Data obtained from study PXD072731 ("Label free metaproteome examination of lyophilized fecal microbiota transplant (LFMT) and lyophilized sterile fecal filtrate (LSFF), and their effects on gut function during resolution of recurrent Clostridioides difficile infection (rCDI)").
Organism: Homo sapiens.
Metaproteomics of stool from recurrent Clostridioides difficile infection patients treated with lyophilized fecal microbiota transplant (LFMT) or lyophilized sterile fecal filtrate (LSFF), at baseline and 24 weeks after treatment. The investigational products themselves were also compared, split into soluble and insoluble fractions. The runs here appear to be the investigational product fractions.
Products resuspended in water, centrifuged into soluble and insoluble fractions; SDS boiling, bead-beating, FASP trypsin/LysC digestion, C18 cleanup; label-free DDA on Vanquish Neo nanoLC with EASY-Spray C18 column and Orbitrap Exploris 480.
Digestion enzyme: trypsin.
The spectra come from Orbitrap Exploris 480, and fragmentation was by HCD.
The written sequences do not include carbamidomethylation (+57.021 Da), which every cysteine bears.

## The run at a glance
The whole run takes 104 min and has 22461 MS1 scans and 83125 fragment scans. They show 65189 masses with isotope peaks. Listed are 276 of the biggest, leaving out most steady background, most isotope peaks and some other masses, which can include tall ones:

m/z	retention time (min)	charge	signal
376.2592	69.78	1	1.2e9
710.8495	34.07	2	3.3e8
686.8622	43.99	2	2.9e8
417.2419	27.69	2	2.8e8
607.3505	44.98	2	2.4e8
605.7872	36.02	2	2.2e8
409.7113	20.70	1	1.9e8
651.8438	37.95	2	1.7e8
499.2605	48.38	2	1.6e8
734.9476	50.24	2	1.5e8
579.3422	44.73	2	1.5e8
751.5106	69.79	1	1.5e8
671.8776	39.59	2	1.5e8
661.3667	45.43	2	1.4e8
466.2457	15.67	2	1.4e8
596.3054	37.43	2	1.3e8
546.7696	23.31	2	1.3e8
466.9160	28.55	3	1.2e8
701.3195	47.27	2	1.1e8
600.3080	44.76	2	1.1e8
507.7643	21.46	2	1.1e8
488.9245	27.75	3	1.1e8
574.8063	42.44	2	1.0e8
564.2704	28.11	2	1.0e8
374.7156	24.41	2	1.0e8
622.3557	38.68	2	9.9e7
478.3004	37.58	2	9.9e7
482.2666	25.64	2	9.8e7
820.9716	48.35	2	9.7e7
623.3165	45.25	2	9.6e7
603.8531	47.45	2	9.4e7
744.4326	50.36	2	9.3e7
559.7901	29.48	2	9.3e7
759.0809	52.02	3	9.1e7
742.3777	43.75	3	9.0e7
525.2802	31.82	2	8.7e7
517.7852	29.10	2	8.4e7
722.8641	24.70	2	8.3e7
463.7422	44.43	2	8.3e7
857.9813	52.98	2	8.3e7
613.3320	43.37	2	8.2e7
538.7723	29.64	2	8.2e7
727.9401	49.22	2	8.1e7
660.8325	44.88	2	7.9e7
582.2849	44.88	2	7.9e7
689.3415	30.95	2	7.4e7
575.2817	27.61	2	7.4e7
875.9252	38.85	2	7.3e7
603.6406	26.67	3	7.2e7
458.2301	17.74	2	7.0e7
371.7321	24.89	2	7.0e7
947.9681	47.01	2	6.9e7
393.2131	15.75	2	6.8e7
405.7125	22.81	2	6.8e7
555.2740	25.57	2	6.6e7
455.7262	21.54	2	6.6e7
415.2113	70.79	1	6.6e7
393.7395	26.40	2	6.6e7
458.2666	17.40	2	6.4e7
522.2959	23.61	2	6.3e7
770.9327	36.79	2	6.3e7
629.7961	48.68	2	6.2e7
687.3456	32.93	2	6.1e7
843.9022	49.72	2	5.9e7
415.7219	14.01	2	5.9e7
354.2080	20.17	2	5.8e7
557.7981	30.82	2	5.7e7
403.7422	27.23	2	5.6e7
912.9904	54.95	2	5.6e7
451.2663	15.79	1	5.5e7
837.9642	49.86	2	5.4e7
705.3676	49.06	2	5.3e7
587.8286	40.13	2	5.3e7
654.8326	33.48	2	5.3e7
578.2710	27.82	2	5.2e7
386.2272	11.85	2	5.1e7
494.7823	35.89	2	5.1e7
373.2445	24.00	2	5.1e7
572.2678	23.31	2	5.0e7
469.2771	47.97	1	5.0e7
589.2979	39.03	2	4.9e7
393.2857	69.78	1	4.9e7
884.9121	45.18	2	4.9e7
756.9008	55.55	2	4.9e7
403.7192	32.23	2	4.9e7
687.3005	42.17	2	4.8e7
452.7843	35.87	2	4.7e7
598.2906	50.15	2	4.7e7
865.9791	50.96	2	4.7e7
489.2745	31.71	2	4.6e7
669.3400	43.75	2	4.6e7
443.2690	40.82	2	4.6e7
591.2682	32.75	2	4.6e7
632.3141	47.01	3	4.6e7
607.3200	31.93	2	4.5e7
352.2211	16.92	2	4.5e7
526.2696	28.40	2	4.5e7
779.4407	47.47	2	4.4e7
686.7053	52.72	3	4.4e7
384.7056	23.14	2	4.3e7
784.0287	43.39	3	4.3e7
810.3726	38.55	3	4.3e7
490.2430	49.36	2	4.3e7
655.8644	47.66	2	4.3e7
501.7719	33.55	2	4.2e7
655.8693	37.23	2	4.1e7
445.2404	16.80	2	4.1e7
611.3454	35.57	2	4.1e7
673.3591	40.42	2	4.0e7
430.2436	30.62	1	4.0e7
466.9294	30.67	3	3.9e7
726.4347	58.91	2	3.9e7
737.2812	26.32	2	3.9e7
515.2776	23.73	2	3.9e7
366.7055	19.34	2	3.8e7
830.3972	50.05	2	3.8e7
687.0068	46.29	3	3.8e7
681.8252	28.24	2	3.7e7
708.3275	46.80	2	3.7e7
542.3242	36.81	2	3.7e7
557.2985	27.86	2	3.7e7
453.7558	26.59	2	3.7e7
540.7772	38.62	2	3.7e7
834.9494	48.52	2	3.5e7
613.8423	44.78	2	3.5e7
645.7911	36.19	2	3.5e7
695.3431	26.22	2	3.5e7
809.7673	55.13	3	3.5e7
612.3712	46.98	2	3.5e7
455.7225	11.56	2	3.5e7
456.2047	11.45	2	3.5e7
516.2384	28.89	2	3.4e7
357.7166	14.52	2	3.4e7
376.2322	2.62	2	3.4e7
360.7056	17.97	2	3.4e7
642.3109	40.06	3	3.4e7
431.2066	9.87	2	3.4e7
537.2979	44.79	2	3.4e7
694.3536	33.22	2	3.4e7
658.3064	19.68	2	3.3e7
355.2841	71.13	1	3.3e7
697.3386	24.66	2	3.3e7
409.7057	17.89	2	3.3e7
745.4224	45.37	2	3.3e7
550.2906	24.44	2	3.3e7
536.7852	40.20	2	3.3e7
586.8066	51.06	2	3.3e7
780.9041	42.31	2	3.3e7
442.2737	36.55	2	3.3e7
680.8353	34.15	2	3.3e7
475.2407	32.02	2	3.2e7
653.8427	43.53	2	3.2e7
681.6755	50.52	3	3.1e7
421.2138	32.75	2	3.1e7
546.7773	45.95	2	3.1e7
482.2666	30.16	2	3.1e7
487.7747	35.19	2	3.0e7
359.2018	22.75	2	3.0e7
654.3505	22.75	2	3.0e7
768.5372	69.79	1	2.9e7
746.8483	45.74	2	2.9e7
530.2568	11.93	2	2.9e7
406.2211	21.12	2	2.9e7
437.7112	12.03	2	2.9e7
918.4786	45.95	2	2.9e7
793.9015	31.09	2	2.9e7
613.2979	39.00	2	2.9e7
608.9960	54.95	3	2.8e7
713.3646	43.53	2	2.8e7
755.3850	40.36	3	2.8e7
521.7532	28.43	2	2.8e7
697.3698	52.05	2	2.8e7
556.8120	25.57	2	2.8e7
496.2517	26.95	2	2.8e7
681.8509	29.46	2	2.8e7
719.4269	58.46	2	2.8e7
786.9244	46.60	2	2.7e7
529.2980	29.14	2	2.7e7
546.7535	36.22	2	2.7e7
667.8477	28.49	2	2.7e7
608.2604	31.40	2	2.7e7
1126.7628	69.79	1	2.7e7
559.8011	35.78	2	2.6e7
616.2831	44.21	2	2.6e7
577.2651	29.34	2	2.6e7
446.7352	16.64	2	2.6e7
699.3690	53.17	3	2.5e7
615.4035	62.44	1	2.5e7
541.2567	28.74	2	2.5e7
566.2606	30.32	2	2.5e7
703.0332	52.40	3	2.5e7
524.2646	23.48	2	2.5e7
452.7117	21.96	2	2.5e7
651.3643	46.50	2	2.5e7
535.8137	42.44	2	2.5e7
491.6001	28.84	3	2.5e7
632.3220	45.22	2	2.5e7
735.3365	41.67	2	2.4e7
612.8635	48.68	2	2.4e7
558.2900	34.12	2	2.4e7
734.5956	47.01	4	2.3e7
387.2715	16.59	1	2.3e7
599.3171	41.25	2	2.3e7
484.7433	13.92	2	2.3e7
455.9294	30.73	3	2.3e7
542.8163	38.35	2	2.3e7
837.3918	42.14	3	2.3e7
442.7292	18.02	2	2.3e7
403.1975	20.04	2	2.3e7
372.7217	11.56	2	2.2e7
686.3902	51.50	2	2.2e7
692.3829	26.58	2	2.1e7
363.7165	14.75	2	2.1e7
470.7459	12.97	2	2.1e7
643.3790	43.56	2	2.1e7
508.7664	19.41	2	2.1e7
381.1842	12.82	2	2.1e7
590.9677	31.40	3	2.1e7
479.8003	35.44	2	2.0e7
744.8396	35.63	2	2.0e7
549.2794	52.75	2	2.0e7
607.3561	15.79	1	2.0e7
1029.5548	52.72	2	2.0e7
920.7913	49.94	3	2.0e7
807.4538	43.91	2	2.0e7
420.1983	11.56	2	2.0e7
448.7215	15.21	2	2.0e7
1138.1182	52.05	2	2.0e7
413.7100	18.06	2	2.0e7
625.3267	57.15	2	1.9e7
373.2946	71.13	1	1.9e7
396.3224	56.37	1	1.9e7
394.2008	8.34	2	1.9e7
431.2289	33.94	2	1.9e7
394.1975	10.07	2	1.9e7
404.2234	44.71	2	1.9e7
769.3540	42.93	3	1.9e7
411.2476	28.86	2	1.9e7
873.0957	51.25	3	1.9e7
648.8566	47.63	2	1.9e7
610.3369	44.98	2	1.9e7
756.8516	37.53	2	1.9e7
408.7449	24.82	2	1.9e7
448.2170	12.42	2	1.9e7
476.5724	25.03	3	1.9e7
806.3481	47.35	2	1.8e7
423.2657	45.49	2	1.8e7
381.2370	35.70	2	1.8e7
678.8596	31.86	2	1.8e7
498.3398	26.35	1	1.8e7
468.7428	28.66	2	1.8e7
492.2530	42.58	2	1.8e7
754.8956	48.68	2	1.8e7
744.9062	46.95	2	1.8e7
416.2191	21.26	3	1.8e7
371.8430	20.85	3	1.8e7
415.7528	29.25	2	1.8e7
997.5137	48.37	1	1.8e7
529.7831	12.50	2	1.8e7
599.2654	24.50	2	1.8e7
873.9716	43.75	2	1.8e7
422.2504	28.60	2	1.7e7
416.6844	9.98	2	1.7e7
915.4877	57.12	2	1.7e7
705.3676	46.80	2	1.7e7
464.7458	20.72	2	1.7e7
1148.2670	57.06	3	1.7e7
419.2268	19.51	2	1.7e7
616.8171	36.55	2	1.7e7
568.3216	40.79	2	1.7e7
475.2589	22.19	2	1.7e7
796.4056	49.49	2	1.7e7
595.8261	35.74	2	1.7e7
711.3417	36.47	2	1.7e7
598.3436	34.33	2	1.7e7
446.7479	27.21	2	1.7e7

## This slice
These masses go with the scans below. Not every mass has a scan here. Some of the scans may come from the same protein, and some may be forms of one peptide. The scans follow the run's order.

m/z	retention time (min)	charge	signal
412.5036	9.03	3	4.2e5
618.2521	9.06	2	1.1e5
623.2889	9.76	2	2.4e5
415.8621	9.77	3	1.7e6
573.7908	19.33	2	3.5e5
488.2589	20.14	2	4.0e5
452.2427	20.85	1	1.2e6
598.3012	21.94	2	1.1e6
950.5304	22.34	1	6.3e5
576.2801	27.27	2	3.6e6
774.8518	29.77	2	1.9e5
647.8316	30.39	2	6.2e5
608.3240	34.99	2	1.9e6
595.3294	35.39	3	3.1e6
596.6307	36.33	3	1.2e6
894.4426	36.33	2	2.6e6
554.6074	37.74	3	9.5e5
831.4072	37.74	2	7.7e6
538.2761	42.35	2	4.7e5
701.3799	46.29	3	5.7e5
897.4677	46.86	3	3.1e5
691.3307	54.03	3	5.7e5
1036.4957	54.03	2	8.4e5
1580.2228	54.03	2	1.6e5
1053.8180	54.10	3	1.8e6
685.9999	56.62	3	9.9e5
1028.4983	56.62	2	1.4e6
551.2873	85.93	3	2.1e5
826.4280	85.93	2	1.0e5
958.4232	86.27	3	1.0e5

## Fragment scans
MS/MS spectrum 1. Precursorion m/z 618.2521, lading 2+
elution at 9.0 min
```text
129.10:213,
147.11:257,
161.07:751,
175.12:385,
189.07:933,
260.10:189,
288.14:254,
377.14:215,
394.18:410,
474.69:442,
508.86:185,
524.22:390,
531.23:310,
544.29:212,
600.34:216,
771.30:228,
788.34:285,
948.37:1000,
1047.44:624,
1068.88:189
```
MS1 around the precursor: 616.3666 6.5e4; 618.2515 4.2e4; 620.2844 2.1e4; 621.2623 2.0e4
Best hit: GMVCQEHSCK (prob. 99%)
Source protein: IgGFc-binding protein (FCGBP, Q9Y6R7)
Peaks accounted for: y1-H2O = 129.10 | y1 = 147.11 | a2 = 161.07 | b2 = 189.07 | b3 = 288.14 | y3-NH3 = 377.14 | y3 = 394.18 | y7^2 = 474.69 | y8^2 = 524.22 | y4 = 531.23 | y6-NH3 = 771.30 | y6 = 788.34 | y7 = 948.37 | y8 = 1047.44

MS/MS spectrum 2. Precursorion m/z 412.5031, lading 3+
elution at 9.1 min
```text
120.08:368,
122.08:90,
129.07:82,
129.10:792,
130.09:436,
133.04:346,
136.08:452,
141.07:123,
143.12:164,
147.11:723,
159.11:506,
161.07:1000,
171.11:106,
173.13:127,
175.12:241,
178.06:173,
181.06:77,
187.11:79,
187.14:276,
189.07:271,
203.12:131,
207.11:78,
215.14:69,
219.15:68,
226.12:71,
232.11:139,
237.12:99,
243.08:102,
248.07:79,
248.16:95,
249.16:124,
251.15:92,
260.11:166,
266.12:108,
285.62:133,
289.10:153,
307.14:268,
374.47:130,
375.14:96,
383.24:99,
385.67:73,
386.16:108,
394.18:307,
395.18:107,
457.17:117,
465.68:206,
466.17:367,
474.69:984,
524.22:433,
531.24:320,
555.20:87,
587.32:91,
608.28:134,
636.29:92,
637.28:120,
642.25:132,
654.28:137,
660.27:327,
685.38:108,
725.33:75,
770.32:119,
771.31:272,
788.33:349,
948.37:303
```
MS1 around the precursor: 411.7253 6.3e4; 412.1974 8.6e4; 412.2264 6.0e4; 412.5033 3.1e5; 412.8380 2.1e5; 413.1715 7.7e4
The same neutral mass as scan 1, at another charge and at about the same time. Recurring here: that scan's b2, y1, y3, y4, y6, y7, y7^2 and y8^2.
Best hit: GMVCQEHSCK (prob. 99%)
Source protein: IgGFc-binding protein (FCGBP, Q9Y6R7)
Peaks accounted for: y1-H2O = 129.10 | y1-NH3 = 130.09 | Imm-C(cam) = 133.04 | y1 = 147.11 | a2 = 161.07 | b2 = 189.07 | internal VC-CO = 232.11 | internal SC = 248.07 | internal VC = 260.11 | y4^2 = 266.12 | internal CQ = 289.10 | y2 = 307.14 | y6-H2O^2 = 385.67 | y6-NH3^2 = 386.16 | y3 = 394.18 | y7-H2O^2 = 465.68 | y7-NH3^2 = 466.17 | y7^2 = 474.69 | y8^2 = 524.22 | y4 = 531.24 | internal CQEH = 555.20 | y5-H2O = 642.25 | y5 = 660.27 | y6-H2O = 770.32 | y6-NH3 = 771.31 | y6 = 788.33 | y7 = 948.37

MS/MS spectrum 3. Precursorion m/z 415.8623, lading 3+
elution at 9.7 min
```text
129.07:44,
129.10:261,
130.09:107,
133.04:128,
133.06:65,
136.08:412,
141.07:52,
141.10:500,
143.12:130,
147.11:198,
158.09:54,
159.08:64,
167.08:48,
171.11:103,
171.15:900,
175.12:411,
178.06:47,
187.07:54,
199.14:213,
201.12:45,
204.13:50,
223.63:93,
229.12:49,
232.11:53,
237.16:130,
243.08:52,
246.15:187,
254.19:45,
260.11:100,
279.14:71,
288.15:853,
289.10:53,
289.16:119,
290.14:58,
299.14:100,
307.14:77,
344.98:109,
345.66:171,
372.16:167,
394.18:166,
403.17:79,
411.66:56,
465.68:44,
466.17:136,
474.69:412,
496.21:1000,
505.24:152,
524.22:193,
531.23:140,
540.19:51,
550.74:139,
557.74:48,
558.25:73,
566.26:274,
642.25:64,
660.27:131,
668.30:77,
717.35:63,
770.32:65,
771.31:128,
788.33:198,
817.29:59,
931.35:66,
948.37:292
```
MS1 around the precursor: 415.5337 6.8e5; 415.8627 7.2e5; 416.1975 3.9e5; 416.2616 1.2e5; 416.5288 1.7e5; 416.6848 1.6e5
Best hit: VVVCQEHSCK (prob. 99%)
Source protein: IgGFc-binding protein (FCGBP, Q9Y6R7)
Peaks accounted for: y1-H2O = 129.10 | y1-NH3 = 130.09 | Imm-C(cam) = 133.04 | y1 = 147.11 | a2 = 171.15 | b2 = 199.14 | y2 = 307.14 | y3 = 394.18 | y7-H2O^2 = 465.68 | y7-NH3^2 = 466.17 | y7^2 = 474.69 | y8^2 = 524.22 | y4 = 531.23 | y6-H2O = 770.32 | y6-NH3 = 771.31 | y6 = 788.33 | y7 = 948.37

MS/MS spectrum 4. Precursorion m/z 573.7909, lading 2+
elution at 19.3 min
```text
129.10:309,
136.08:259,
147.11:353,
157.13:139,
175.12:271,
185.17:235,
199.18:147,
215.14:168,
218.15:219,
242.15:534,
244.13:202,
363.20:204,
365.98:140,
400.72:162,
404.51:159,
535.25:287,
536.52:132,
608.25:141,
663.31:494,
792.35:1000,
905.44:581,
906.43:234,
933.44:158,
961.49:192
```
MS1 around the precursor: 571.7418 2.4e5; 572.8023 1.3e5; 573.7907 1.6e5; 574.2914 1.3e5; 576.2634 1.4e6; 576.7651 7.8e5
Best hit: GAILEQGDTSR (prob. 99%)
Source protein: Pancreatic secretory granule membrane major glycoprotein GP2 (GP2, P55259)
Peaks accounted for: y1 = 175.12 | b3 = 242.15 | y3 = 363.20 | y5 = 535.25 | y6 = 663.31 | y7 = 792.35 | y8 = 905.44

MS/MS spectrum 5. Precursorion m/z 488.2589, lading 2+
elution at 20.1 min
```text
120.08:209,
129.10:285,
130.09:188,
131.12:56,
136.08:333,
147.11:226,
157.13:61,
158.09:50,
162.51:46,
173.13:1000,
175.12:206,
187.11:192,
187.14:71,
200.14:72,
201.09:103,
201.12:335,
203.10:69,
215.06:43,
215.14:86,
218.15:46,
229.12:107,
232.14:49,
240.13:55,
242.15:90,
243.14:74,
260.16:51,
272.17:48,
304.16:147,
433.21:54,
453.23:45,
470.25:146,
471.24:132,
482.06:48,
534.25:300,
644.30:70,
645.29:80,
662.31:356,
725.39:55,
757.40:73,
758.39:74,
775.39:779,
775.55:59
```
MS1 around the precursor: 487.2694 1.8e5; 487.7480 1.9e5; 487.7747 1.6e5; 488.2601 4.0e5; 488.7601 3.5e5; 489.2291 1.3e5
Best hit: SILQTEER (prob. 99%)
Source protein: Pancreatic secretory granule membrane major glycoprotein GP2 (GP2, P55259)
Peaks accounted for: y1-NH3 = 158.09 | a2 = 173.13 | y1 = 175.12 | b2 = 201.12 | internal LQ = 242.15 | y2 = 304.16 | y3 = 433.21 | y4 = 534.25 | y5-H2O = 644.30 | y5-NH3 = 645.29 | y5 = 662.31 | y6 = 775.39

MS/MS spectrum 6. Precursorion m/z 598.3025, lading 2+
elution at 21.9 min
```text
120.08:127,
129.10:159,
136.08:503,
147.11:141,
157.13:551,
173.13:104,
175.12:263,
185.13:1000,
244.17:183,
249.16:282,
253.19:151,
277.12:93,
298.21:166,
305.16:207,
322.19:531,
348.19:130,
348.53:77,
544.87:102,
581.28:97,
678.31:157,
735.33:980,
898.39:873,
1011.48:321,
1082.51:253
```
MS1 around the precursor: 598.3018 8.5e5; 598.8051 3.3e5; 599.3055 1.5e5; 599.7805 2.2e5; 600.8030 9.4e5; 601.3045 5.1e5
Best hit: IALYGSNENSK (prob. 99%)
Source protein: Pancreatic lipase-related protein 2 (PNLIPRP2, P54317)
Peaks accounted for: y1-H2O = 129.10 | Imm-Y = 136.08 | y1 = 147.11 | a2 = 157.13 | b2 = 185.13 | b3 = 298.21 | y3 = 348.19 | y6 = 678.31 | y7 = 735.33 | y8 = 898.39 | y9 = 1011.48 | y10 = 1082.51

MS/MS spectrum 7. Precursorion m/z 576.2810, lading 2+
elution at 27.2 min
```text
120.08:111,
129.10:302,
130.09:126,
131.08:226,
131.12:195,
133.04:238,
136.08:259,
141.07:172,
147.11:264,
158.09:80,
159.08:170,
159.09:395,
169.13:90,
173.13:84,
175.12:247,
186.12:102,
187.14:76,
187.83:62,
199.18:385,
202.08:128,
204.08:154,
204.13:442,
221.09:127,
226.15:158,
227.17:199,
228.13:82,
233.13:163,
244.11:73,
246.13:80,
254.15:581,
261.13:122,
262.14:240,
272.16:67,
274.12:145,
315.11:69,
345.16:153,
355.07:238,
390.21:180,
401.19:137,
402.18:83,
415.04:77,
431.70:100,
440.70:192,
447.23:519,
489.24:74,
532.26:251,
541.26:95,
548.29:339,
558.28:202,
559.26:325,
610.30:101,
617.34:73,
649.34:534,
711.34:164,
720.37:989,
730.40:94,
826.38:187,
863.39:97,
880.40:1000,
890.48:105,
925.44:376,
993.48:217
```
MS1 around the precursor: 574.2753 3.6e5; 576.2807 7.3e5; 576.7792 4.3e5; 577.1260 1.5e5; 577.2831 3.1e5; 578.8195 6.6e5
Best hit: GTLCATTGWGK (prob. 99%)
Source protein: Chymotrypsinogen B2 (CTRB2, Q6GPI1) (or a close relative)
Peaks accounted for: y1-H2O = 129.10 | y1-NH3 = 130.09 | a2 = 131.08 | Imm-C(cam) = 133.04 | b2-H2O = 141.07 | y1 = 147.11 | b2 = 159.08 | Imm-W = 159.09 | y2-H2O = 186.12 | y2 = 204.13 | internal LC-CO = 246.13 | b3-H2O = 254.15 | b3 = 272.16 | internal LC = 274.12 | internal LCA = 345.16 | y3 = 390.21 | internal TGWG = 402.18 | y8-H2O^2 = 431.70 | y8^2 = 440.70 | y4 = 447.23 | y5 = 548.29 | y6 = 649.34 | y7 = 720.37 | y8 = 880.40 | y9 = 993.48

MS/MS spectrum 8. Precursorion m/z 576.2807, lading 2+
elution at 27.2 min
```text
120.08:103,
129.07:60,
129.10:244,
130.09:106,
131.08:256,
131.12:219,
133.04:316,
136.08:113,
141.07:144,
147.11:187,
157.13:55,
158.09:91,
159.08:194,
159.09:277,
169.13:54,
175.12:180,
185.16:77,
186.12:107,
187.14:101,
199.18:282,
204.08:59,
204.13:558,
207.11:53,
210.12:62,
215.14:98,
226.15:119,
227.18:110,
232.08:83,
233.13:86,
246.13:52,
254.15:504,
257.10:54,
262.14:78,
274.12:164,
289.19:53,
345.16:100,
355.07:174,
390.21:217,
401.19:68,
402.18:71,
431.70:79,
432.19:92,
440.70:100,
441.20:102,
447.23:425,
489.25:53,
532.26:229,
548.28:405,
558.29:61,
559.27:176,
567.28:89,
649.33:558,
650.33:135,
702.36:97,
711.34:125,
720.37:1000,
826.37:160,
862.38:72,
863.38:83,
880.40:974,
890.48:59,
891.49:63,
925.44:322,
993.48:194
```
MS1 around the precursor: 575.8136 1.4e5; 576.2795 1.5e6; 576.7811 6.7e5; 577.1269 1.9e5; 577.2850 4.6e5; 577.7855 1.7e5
Same precursor as scan 7 and at about the same time. The peaks in common include scan 7's y3, y4, y5, y6, y7, y8, y8^2 and y9.
Best hit: GTLCATTGWGK (prob. 99%)
Source protein: Chymotrypsinogen B2 (CTRB2, Q6GPI1) (or a close relative)
Peaks accounted for: y1-H2O = 129.10 | y1-NH3 = 130.09 | a2 = 131.08 | Imm-C(cam) = 133.04 | b2-H2O = 141.07 | y1 = 147.11 | b2 = 159.08 | Imm-W = 159.09 | y2-H2O = 186.12 | internal TL-CO = 187.14 | internal CA-CO = 204.08 | y2 = 204.13 | internal TL = 215.14 | internal CA = 232.08 | internal LC-CO = 246.13 | b3-H2O = 254.15 | internal LC = 274.12 | internal LCA = 345.16 | y3 = 390.21 | internal TGWG = 402.18 | y8-H2O^2 = 431.70 | b4 = 432.19 | y8^2 = 440.70 | y4 = 447.23 | y5 = 548.28 | parent-H2O^2 = 567.28 | y6 = 649.33 | y7-H2O = 702.36 | y7 = 720.37 | y8-H2O = 862.38 | y8-NH3 = 863.38 | y8 = 880.40 | y9 = 993.48

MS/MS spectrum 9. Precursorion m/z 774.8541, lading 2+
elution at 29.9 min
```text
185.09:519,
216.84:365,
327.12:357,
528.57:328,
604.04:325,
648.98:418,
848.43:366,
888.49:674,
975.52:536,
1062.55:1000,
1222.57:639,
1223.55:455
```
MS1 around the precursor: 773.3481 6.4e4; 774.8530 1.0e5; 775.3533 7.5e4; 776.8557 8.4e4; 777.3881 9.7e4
Best hit: DPNCSSILQTEER (prob. 90%)
Source protein: Pancreatic secretory granule membrane major glycoprotein GP2 (GP2, P55259)
Peaks accounted for: a2 = 185.09 | b3 = 327.12 | y7 = 888.49 | y8 = 975.52 | y9 = 1062.55 | y10 = 1222.57

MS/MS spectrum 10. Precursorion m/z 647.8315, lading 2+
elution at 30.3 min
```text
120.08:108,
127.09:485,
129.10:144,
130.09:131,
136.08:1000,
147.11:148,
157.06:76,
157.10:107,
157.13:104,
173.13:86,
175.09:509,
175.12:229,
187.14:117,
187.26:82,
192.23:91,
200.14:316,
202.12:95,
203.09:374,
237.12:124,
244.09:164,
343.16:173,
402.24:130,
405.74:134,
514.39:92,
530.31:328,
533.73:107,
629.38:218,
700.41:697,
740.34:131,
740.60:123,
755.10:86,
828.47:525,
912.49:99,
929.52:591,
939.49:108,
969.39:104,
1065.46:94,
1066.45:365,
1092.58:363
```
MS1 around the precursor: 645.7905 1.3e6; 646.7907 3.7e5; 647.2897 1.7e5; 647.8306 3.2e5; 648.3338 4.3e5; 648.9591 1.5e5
Best hit: AMYTQAVQNIR (prob. 99%)
Source protein: Pancreatic lipase-related protein 2 (PNLIPRP2, P54317)
Peaks accounted for: Imm-Y = 136.08 | a2 = 175.09 | y1 = 175.12 | b2 = 203.09 | y3 = 402.24 | y4 = 530.31 | y5 = 629.38 | y6 = 700.41 | y7 = 828.47 | y8-NH3 = 912.49 | y8 = 929.52 | y9 = 1092.58

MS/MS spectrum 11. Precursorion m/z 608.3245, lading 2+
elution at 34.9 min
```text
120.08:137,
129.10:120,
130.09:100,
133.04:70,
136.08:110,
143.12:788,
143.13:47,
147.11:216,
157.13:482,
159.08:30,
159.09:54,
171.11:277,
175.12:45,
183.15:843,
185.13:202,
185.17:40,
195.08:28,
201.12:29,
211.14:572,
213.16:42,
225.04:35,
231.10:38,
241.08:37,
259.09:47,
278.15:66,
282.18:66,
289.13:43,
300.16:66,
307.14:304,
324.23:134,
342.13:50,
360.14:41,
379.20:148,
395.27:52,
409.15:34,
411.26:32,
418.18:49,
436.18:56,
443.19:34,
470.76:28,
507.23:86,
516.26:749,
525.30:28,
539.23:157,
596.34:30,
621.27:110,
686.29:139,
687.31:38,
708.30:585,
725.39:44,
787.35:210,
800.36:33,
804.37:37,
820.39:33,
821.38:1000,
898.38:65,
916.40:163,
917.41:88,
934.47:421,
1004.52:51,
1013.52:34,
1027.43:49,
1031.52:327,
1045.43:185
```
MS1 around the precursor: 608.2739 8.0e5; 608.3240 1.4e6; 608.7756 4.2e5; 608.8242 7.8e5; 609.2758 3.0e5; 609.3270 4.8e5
Best hit: ALPLLSNAECK (prob. 99%)
Source protein: Chymotrypsinogen B2 (CTRB2, Q6GPI1) (or a close relative)
Peaks accounted for: y1-H2O = 129.10 | y1-NH3 = 130.09 | Imm-C(cam) = 133.04 | y1 = 147.11 | a2 = 157.13 | internal LP-CO = 183.15 | b2 = 185.13 | internal LS = 201.12 | internal LP = 211.14 | b3 = 282.18 | y2-H2O = 289.13 | y2 = 307.14 | internal LPL = 324.23 | b4 = 395.27 | internal PLLS = 411.26 | y3-H2O = 418.18 | y3 = 436.18 | y4 = 507.23 | y9^2 = 516.26 | internal PLLSN = 525.30 | internal PLLSNA = 596.34 | y5 = 621.27 | y6 = 708.30 | y7 = 821.38 | y8 = 934.47 | y9 = 1031.52

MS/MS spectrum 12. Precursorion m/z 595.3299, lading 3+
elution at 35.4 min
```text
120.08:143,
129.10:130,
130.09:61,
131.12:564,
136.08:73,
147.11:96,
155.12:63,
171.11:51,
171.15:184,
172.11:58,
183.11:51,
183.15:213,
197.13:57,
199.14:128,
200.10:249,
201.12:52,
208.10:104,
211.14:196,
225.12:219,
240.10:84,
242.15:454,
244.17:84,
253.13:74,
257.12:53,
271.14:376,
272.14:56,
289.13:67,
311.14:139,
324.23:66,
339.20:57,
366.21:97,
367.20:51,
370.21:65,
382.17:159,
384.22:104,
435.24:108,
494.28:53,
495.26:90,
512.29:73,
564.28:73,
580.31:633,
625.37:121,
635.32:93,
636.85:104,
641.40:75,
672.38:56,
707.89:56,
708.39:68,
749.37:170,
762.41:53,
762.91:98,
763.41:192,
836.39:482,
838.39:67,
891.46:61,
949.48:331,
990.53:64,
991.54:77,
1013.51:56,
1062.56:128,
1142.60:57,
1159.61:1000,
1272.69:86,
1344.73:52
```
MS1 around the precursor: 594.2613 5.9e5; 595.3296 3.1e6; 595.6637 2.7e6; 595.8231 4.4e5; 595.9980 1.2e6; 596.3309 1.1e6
Best hit: LQQAALPLLSNAECKK (prob. 99%)
Source protein: Chymotrypsinogen B2 (CTRB2, Q6GPI1) (or a close relative)
Peaks accounted for: y1-H2O = 129.10 | y1-NH3 = 130.09 | y1 = 147.11 | internal QA-CO = 172.11 | internal LS-H2O = 183.11 | internal LP-CO = 183.15 | internal QA = 200.10 | internal LS = 201.12 | internal LP = 211.14 | b2-NH3 = 225.12 | b2 = 242.15 | internal QQ = 257.12 | internal QAA = 271.14 | internal CK = 289.13 | internal LPL = 324.23 | b3 = 370.21 | internal QAAL = 384.22 | y3 = 435.24 | b5-H2O = 494.28 | b5-NH3 = 495.26 | b5 = 512.29 | y4 = 564.28 | y10^2 = 580.31 | b6 = 625.37 | y5 = 635.32 | y11^2 = 636.85 | y12^2 = 672.38 | y13^2 = 707.89 | y13^2 M+1 = 708.39 | y6 = 749.37 | y14-H2O^2 = 762.91 | y14-NH3^2 = 763.41 | y7 = 836.39 | y8 = 949.48 | y9 = 1062.56 | y10 = 1159.61 | y11 = 1272.69

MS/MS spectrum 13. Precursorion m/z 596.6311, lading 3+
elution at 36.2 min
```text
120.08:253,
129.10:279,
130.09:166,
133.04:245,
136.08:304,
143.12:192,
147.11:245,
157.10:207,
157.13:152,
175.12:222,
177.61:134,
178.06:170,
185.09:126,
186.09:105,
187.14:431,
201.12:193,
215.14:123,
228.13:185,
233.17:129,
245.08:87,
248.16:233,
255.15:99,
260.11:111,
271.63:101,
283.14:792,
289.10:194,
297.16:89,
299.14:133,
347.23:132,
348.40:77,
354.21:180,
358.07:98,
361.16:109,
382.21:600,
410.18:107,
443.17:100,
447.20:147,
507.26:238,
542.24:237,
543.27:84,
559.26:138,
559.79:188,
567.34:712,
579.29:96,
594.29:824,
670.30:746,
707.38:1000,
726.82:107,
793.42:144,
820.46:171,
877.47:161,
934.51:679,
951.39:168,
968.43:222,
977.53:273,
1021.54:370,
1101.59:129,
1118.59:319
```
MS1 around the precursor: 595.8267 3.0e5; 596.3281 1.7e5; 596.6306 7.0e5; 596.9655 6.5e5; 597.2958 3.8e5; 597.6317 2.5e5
Best hit: PGQVCQPSGGILSCVTK (prob. 99%)
Source protein: IgGFc-binding protein (FCGBP, Q9Y6R7)
Peaks accounted for: y1-H2O = 129.10 | y1-NH3 = 130.09 | Imm-C(cam) = 133.04 | y1 = 147.11 | internal PS-CO = 157.10 | internal PS = 185.09 | internal GQ = 186.09 | internal LS = 201.12 | internal QV = 228.13 | y2 = 248.16 | a3 = 255.15 | internal VC = 260.11 | b3 = 283.14 | internal CQ = 289.10 | internal PSGG = 299.14 | y3 = 347.23 | a4 = 354.21 | internal LSC = 361.16 | b4 = 382.21 | y4 = 507.26 | b5 = 542.24 | y11^2 = 559.79 | y5 = 594.29 | b6 = 670.30 | y6 = 707.38 | y7 = 820.46 | y8 = 877.47 | y9 = 934.51 | b10-NH3 = 951.39 | b10 = 968.43 | y10 = 1021.54 | y11 = 1118.59

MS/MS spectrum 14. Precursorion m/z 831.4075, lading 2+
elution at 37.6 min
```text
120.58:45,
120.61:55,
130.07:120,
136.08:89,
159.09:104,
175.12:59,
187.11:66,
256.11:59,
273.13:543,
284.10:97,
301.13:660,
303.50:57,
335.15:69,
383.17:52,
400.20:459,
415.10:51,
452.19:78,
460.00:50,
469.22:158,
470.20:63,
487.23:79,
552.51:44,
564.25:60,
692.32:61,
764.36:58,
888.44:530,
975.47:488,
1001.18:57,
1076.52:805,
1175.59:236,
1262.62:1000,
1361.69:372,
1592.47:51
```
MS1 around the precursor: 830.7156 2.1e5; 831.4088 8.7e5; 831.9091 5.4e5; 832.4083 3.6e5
Best hit: NWVSVTSPVQASACR (prob. 99%)
Source protein: Pancreatic secretory granule membrane major glycoprotein GP2 (GP2, P55259)
Peaks accounted for: Imm-W = 159.09 | y1 = 175.12 | internal VS = 187.11 | a2 = 273.13 | b2-NH3 = 284.10 | b2 = 301.13 | y2 = 335.15 | b3-NH3 = 383.17 | b3 = 400.20 | b4-H2O = 469.22 | b4-NH3 = 470.20 | b4 = 487.23 | y5 = 564.25 | y6 = 692.32 | y8 = 888.44 | y9 = 975.47 | y10 = 1076.52 | y11 = 1175.59 | y12 = 1262.62 | y13 = 1361.69

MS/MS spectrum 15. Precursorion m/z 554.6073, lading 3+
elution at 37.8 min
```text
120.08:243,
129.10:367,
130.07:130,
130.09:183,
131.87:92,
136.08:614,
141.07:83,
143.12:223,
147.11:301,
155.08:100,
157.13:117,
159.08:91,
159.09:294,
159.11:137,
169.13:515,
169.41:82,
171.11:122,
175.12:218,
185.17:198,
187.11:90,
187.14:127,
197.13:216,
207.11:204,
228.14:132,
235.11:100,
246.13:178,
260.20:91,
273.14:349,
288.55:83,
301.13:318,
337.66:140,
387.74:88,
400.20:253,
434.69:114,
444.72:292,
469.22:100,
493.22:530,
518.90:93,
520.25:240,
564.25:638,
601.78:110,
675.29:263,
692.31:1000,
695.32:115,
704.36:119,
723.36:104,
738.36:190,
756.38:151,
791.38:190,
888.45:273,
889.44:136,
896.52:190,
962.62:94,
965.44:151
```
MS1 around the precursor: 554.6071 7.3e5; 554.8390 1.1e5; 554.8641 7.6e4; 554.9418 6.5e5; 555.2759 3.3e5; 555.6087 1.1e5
Same neutral mass as scan 14, in a different charge state and at about the same time. The peaks in common include scan 14's b2, b3, y1, y5, y6 and y8.
Best hit: NWVSVTSPVQASACR (prob. 99%)
Source protein: Pancreatic secretory granule membrane major glycoprotein GP2 (GP2, P55259)
Peaks accounted for: internal AS-H2O = 141.07 | internal AS = 159.08 | Imm-W = 159.09 | internal VS-CO = 159.11 | internal PV-CO = 169.13 | y1 = 175.12 | internal VS = 187.11 | internal PV = 197.13 | internal VQ = 228.14 | a2 = 273.14 | b2 = 301.13 | y6-H2O^2 = 337.66 | b3 = 400.20 | y8^2 = 444.72 | b4-H2O = 469.22 | y4 = 493.22 | y5 = 564.25 | y6-NH3 = 675.29 | y6 = 692.31 | b7-H2O = 756.38 | y7 = 791.38 | y8 = 888.45

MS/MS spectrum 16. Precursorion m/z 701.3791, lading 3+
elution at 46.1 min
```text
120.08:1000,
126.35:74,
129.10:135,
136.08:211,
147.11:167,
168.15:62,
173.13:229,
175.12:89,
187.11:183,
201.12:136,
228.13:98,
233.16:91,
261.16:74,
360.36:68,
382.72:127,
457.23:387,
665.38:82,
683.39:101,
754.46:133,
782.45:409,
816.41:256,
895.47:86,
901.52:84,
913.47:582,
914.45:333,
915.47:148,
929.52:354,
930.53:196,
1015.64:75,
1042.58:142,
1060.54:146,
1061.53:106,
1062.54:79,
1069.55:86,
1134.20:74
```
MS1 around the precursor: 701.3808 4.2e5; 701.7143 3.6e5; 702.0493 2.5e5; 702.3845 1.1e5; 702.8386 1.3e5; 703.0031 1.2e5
Best hit: RTVAAPSVFIFPPSDEQLK (prob. 90%)
Source protein: Immunoglobulin kappa constant (IGKC, P01834)
Peaks accounted for: Imm-F = 120.08 | y1-H2O = 129.10 | y1 = 147.11 | internal TV-CO = 173.13 | internal SV = 187.11 | internal TV = 201.12 | internal FI-CO = 233.16 | internal FI = 261.16 | b8-H2O^2 = 382.72 | y8^2 = 457.23 | b7-H2O = 665.38 | b7 = 683.39 | a8 = 754.46 | b8 = 782.45 | y7 = 816.41 | y8 = 913.47 | b9 = 929.52 | y9 = 1060.54

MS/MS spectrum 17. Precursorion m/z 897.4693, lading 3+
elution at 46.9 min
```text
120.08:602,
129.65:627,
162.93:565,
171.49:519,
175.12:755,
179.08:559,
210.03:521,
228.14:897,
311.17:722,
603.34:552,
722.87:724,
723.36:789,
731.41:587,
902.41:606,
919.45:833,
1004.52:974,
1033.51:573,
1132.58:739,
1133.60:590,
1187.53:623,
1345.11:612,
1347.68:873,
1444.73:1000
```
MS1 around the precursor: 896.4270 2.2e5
Best hit: LNTAPDGHLILTPSQQCLQDSLIR (prob. 90%)
Source protein: Enteropeptidase (TMPRSS15, P98073)
Peaks accounted for: y1 = 175.12 | b2 = 228.14 | b3-H2O = 311.17 | y5 = 603.34 | y12^2 = 722.87 | y6 = 731.41 | b9 = 919.45 | y8 = 1004.52 | y9 = 1132.58 | y11 = 1347.68 | y12 = 1444.73

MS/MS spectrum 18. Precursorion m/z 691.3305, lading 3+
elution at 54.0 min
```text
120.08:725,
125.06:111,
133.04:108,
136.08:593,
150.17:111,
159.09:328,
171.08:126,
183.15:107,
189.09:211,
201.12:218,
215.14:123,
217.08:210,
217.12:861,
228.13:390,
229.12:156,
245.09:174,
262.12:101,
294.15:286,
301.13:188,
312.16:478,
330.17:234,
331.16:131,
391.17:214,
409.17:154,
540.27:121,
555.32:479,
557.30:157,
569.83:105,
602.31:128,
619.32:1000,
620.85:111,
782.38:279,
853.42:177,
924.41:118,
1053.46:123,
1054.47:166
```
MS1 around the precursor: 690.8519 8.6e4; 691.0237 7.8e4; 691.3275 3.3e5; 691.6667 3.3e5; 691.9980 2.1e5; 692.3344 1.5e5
Best hit: DTILNINFQCAYPLDM[Oxidation]K (prob. 99%)
Source protein: Pancreatic secretory granule membrane major glycoprotein GP2 (GP2, P55259)
Peaks accounted for: Imm-F = 120.08 | Imm-C(cam) = 133.04 | Imm-Y = 136.08 | a2 = 189.09 | internal LD-CO = 201.12 | internal TI = 215.14 | b2 = 217.08 | internal LN = 228.13 | internal LD = 229.12 | internal NF = 262.12 | y2 = 294.15 | b3-H2O = 312.16 | b3 = 330.17 | y3-H2O = 391.17 | y3 = 409.17 | b5-NH3 = 540.27 | y5-CH4SO = 555.32 | b5 = 557.30 | y5 = 619.32 | y6 = 782.38 | y7 = 853.42

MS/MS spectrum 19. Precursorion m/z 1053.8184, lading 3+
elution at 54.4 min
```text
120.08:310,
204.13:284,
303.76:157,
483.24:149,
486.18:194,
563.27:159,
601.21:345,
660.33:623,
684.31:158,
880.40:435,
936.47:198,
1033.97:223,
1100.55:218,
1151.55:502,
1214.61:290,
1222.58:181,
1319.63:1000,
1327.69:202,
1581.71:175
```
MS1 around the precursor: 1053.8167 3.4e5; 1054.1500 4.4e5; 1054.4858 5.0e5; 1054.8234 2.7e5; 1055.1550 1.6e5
Best hit: FSQTVSAVCLPSADDDFPAGTLCATTGWGK (prob. 90%)
Source protein: Chymotrypsinogen B2 (CTRB2, Q6GPI1) (or a close relative)
Peaks accounted for: Imm-F = 120.08 | y2 = 204.13 | internal PSADD = 486.18 | b5 = 563.27 | internal PSADDD = 601.21 | y13^2 = 660.33 | y8 = 880.40 | y20^2 = 1033.97 | y11 = 1151.55 | y12 = 1222.58 | y13 = 1319.63 | y15 = 1581.71

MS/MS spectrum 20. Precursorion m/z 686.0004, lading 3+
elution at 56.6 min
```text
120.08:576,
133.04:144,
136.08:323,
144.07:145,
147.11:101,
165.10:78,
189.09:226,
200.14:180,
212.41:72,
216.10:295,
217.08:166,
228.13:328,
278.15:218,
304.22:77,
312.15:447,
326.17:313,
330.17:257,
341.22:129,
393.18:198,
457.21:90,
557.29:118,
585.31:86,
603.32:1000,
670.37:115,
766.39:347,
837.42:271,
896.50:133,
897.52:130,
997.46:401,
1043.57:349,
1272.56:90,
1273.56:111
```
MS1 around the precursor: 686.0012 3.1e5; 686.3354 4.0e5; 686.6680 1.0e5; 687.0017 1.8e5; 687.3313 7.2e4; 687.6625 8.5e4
Relative to scan 18, the neutral mass is about 15.99 Da lighter. Shared peaks include scan 18's b2, b3 and b5. Moved by the same mass: scan 18's y2 to 278.15, y3 to 393.18, y5 to 603.32, y6 to 766.39, y7 to 837.42.
Best hit: DTILNINFQCAYPLDMK (prob. 99%)
Source protein: Pancreatic secretory granule membrane major glycoprotein GP2 (GP2, P55259)
Peaks accounted for: Imm-F = 120.08 | Imm-C(cam) = 133.04 | Imm-Y = 136.08 | y1 = 147.11 | a2 = 189.09 | internal LN-CO = 200.14 | b2 = 217.08 | internal LN = 228.13 | y2 = 278.15 | b3-H2O = 312.15 | internal PLD = 326.17 | b3 = 330.17 | internal ILN = 341.22 | y3 = 393.18 | internal PLDM = 457.21 | b5 = 557.29 | y5-H2O = 585.31 | y5 = 603.32 | b6 = 670.37 | y6 = 766.39 | y7 = 837.42 | y8 = 997.46 | y10 = 1272.56 | y10 M+1 = 1273.56

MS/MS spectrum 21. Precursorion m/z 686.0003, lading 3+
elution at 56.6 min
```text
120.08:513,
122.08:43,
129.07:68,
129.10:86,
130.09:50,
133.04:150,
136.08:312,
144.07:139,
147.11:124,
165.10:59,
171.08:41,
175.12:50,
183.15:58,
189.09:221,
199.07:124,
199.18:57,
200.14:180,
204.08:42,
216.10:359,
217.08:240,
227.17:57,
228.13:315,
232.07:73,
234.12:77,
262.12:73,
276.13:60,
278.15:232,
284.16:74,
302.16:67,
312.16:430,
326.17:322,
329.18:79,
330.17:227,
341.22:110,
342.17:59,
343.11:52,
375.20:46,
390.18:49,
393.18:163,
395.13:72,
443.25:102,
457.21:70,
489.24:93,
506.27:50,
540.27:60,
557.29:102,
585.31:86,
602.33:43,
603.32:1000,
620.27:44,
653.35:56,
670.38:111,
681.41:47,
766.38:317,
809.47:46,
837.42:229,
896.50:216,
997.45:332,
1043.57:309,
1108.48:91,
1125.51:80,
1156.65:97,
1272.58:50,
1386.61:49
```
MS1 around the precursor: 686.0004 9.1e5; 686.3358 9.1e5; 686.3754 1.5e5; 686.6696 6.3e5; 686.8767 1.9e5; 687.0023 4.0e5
Same precursor as scan 20 and at about the same time. The peaks in common include scan 20's y1, y2, y3, y5, y6, y7, y8 and y10.
Best hit: DTILNINFQCAYPLDMK (prob. 99%)
Source protein: Pancreatic secretory granule membrane major glycoprotein GP2 (GP2, P55259)
Peaks accounted for: Imm-F = 120.08 | y1-H2O = 129.10 | y1-NH3 = 130.09 | Imm-C(cam) = 133.04 | Imm-Y = 136.08 | y1 = 147.11 | a2 = 189.09 | b2-H2O = 199.07 | internal IL-CO = 199.18 | internal LN-CO = 200.14 | internal CA-CO = 204.08 | b2 = 217.08 | internal IL = 227.17 | internal LN = 228.13 | internal CA = 232.07 | internal NF-CO = 234.12 | internal NF = 262.12 | internal FQ = 276.13 | y2 = 278.15 | y5^2 = 302.16 | b3-H2O = 312.16 | internal PLD = 326.17 | b3 = 330.17 | internal ILN = 341.22 | internal NIN = 342.17 | internal INF = 375.20 | internal NFQ = 390.18 | y3 = 393.18 | b4 = 443.25 | internal PLDM = 457.21 | y4-NH3 = 489.24 | y4 = 506.27 | b5-NH3 = 540.27 | b5 = 557.29 | y5-H2O = 585.31 | y5 = 603.32 | b6-NH3 = 653.35 | b6 = 670.38 | y6 = 766.38 | y7 = 837.42 | y8 = 997.45 | y9-NH3 = 1108.48 | y9 = 1125.51 | y10 = 1272.58 | y11 = 1386.61

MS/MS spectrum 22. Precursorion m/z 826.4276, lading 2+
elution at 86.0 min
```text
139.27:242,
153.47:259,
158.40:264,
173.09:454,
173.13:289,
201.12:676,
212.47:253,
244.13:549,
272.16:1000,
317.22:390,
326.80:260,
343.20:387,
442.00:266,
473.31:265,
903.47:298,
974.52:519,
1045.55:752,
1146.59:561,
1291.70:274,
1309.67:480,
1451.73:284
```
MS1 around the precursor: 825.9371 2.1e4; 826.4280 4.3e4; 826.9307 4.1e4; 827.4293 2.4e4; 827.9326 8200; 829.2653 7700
Best hit: SLAAYTAACQAAGVAVK (prob. 99%)
Source protein: IgGFc-binding protein (FCGBP, Q9Y6R7)
Peaks accounted for: internal TA = 173.09 | a2 = 173.13 | b2 = 201.12 | internal TAA = 244.13 | b3 = 272.16 | y3 = 317.22 | b4 = 343.20 | y5 = 473.31 | y9 = 903.47 | y10 = 974.52 | y11 = 1045.55 | y12 = 1146.59 | y13 = 1309.67 | y15 = 1451.73

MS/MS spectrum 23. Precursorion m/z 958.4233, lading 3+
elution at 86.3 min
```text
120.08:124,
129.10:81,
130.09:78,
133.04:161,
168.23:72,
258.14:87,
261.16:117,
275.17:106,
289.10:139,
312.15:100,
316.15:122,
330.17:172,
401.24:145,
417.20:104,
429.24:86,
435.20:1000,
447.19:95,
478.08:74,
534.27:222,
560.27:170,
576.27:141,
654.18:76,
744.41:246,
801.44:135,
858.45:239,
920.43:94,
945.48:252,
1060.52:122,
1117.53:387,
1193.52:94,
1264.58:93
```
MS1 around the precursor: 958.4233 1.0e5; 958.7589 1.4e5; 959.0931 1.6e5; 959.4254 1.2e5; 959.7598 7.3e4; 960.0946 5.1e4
Best hit: ITDVM[Oxidation]ICAGASGVSSCMGDSGGPLVCQK (prob. 70%); alternatively ITDVMICAGASGVSSCM[Oxidation]GDSGGPLVCQK (prob. 20%)
Positional isomers that this scan does not fully resolve.
Source protein: Chymotrypsinogen B2 (CTRB2, Q6GPI1) (or a close relative)
Peaks accounted for (best match): y1-H2O = 129.10 | y1-NH3 = 130.09 | Imm-C(cam) = 133.04 | y2-NH3 = 258.14 | y2 = 275.17 | internal CQ = 289.10 | b3-H2O = 312.15 | internal TDV = 316.15 | b3 = 330.17 | a4 = 401.24 | y3-H2O = 417.20 | b4 = 429.24 | y3 = 435.20 | y4 = 534.27 | b5 = 576.27 | y6 = 744.41 | y7 = 801.44 | y8 = 858.45 | b8 = 920.43 | y9 = 945.48 | y10 = 1060.52 | y11 = 1117.53

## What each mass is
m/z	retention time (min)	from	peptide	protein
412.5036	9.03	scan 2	GMVCQEHSCK	FCGBP
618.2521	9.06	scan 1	GMVCQEHSCK	FCGBP
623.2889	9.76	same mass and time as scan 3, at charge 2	VVVCQEHSCK	FCGBP
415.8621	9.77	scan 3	VVVCQEHSCK	FCGBP
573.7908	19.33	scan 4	GAILEQGDTSR	GP2
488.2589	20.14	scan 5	SILQTEER	GP2
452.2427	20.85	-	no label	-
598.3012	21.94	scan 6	IALYGSNENSK	PNLIPRP2
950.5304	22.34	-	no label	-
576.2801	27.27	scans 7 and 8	GTLCATTGWGK	CTRB2 (or a close relative)
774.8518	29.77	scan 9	DPNCSSILQTEER	GP2
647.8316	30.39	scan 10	AMYTQAVQNIR	PNLIPRP2
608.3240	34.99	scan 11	ALPLLSNAECK	CTRB2 (or a close relative)
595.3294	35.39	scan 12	LQQAALPLLSNAECKK	CTRB2 (or a close relative)
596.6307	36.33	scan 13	PGQVCQPSGGILSCVTK	FCGBP
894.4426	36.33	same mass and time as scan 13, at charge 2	PGQVCQPSGGILSCVTK	FCGBP
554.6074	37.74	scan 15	NWVSVTSPVQASACR	GP2
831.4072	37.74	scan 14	NWVSVTSPVQASACR	GP2
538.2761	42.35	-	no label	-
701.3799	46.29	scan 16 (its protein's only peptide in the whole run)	RTVAAPSVFIFPPSDEQLK	IGKC (rests on one peptide)
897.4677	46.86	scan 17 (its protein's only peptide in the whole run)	LNTAPDGHLILTPSQQCLQDSLIR	TMPRSS15 (rests on one peptide)
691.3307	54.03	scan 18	DTILNINFQCAYPLDM[Oxidation]K	GP2
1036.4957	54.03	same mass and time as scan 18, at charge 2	DTILNINFQCAYPLDM[Oxidation]K	GP2
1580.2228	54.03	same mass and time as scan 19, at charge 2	FSQTVSAVCLPSADDDFPAGTLCATTGWGK	CTRB2 (or a close relative)
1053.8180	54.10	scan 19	FSQTVSAVCLPSADDDFPAGTLCATTGWGK	CTRB2 (or a close relative)
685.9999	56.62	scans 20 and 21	DTILNINFQCAYPLDMK	GP2
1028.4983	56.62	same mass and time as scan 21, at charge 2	DTILNINFQCAYPLDMK	GP2
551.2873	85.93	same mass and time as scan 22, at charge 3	SLAAYTAACQAAGVAVK	FCGBP
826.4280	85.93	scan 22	SLAAYTAACQAAGVAVK	FCGBP
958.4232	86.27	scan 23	ITDVM[Oxidation]ICAGASGVSSCMGDSGGPLVCQK (site uncertain)	CTRB2 (or a close relative)

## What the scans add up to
- Scans 1, 2, 3, 13 and 22: 4 peptides of IgGFc-binding protein (FCGBP, Q9Y6R7). These scans cover residues 1616-1642, 2817-2826 and 5093-5109 of its 5405 residues.
- Scans 4, 5, 9, 14, 15, 18, 20 and 21: 5 peptides of Pancreatic secretory granule membrane major glycoprotein GP2 (GP2, P55259). These scans cover residues 258-285, 311-327 and 383-393 of its 537 residues.
- Scans 6 and 10: 2 peptides of Pancreatic lipase-related protein 2 (PNLIPRP2, P54317). These scans cover residues 131-141 and 377-387 of its 469 residues.
- Scans 7, 8, 11, 12, 19 and 23: 5 peptides of Chymotrypsinogen B2 (CTRB2, Q6GPI1). These scans cover residues 132-161, 173-188 and 194-221 of its 263 residues. Each could also come from a close relative.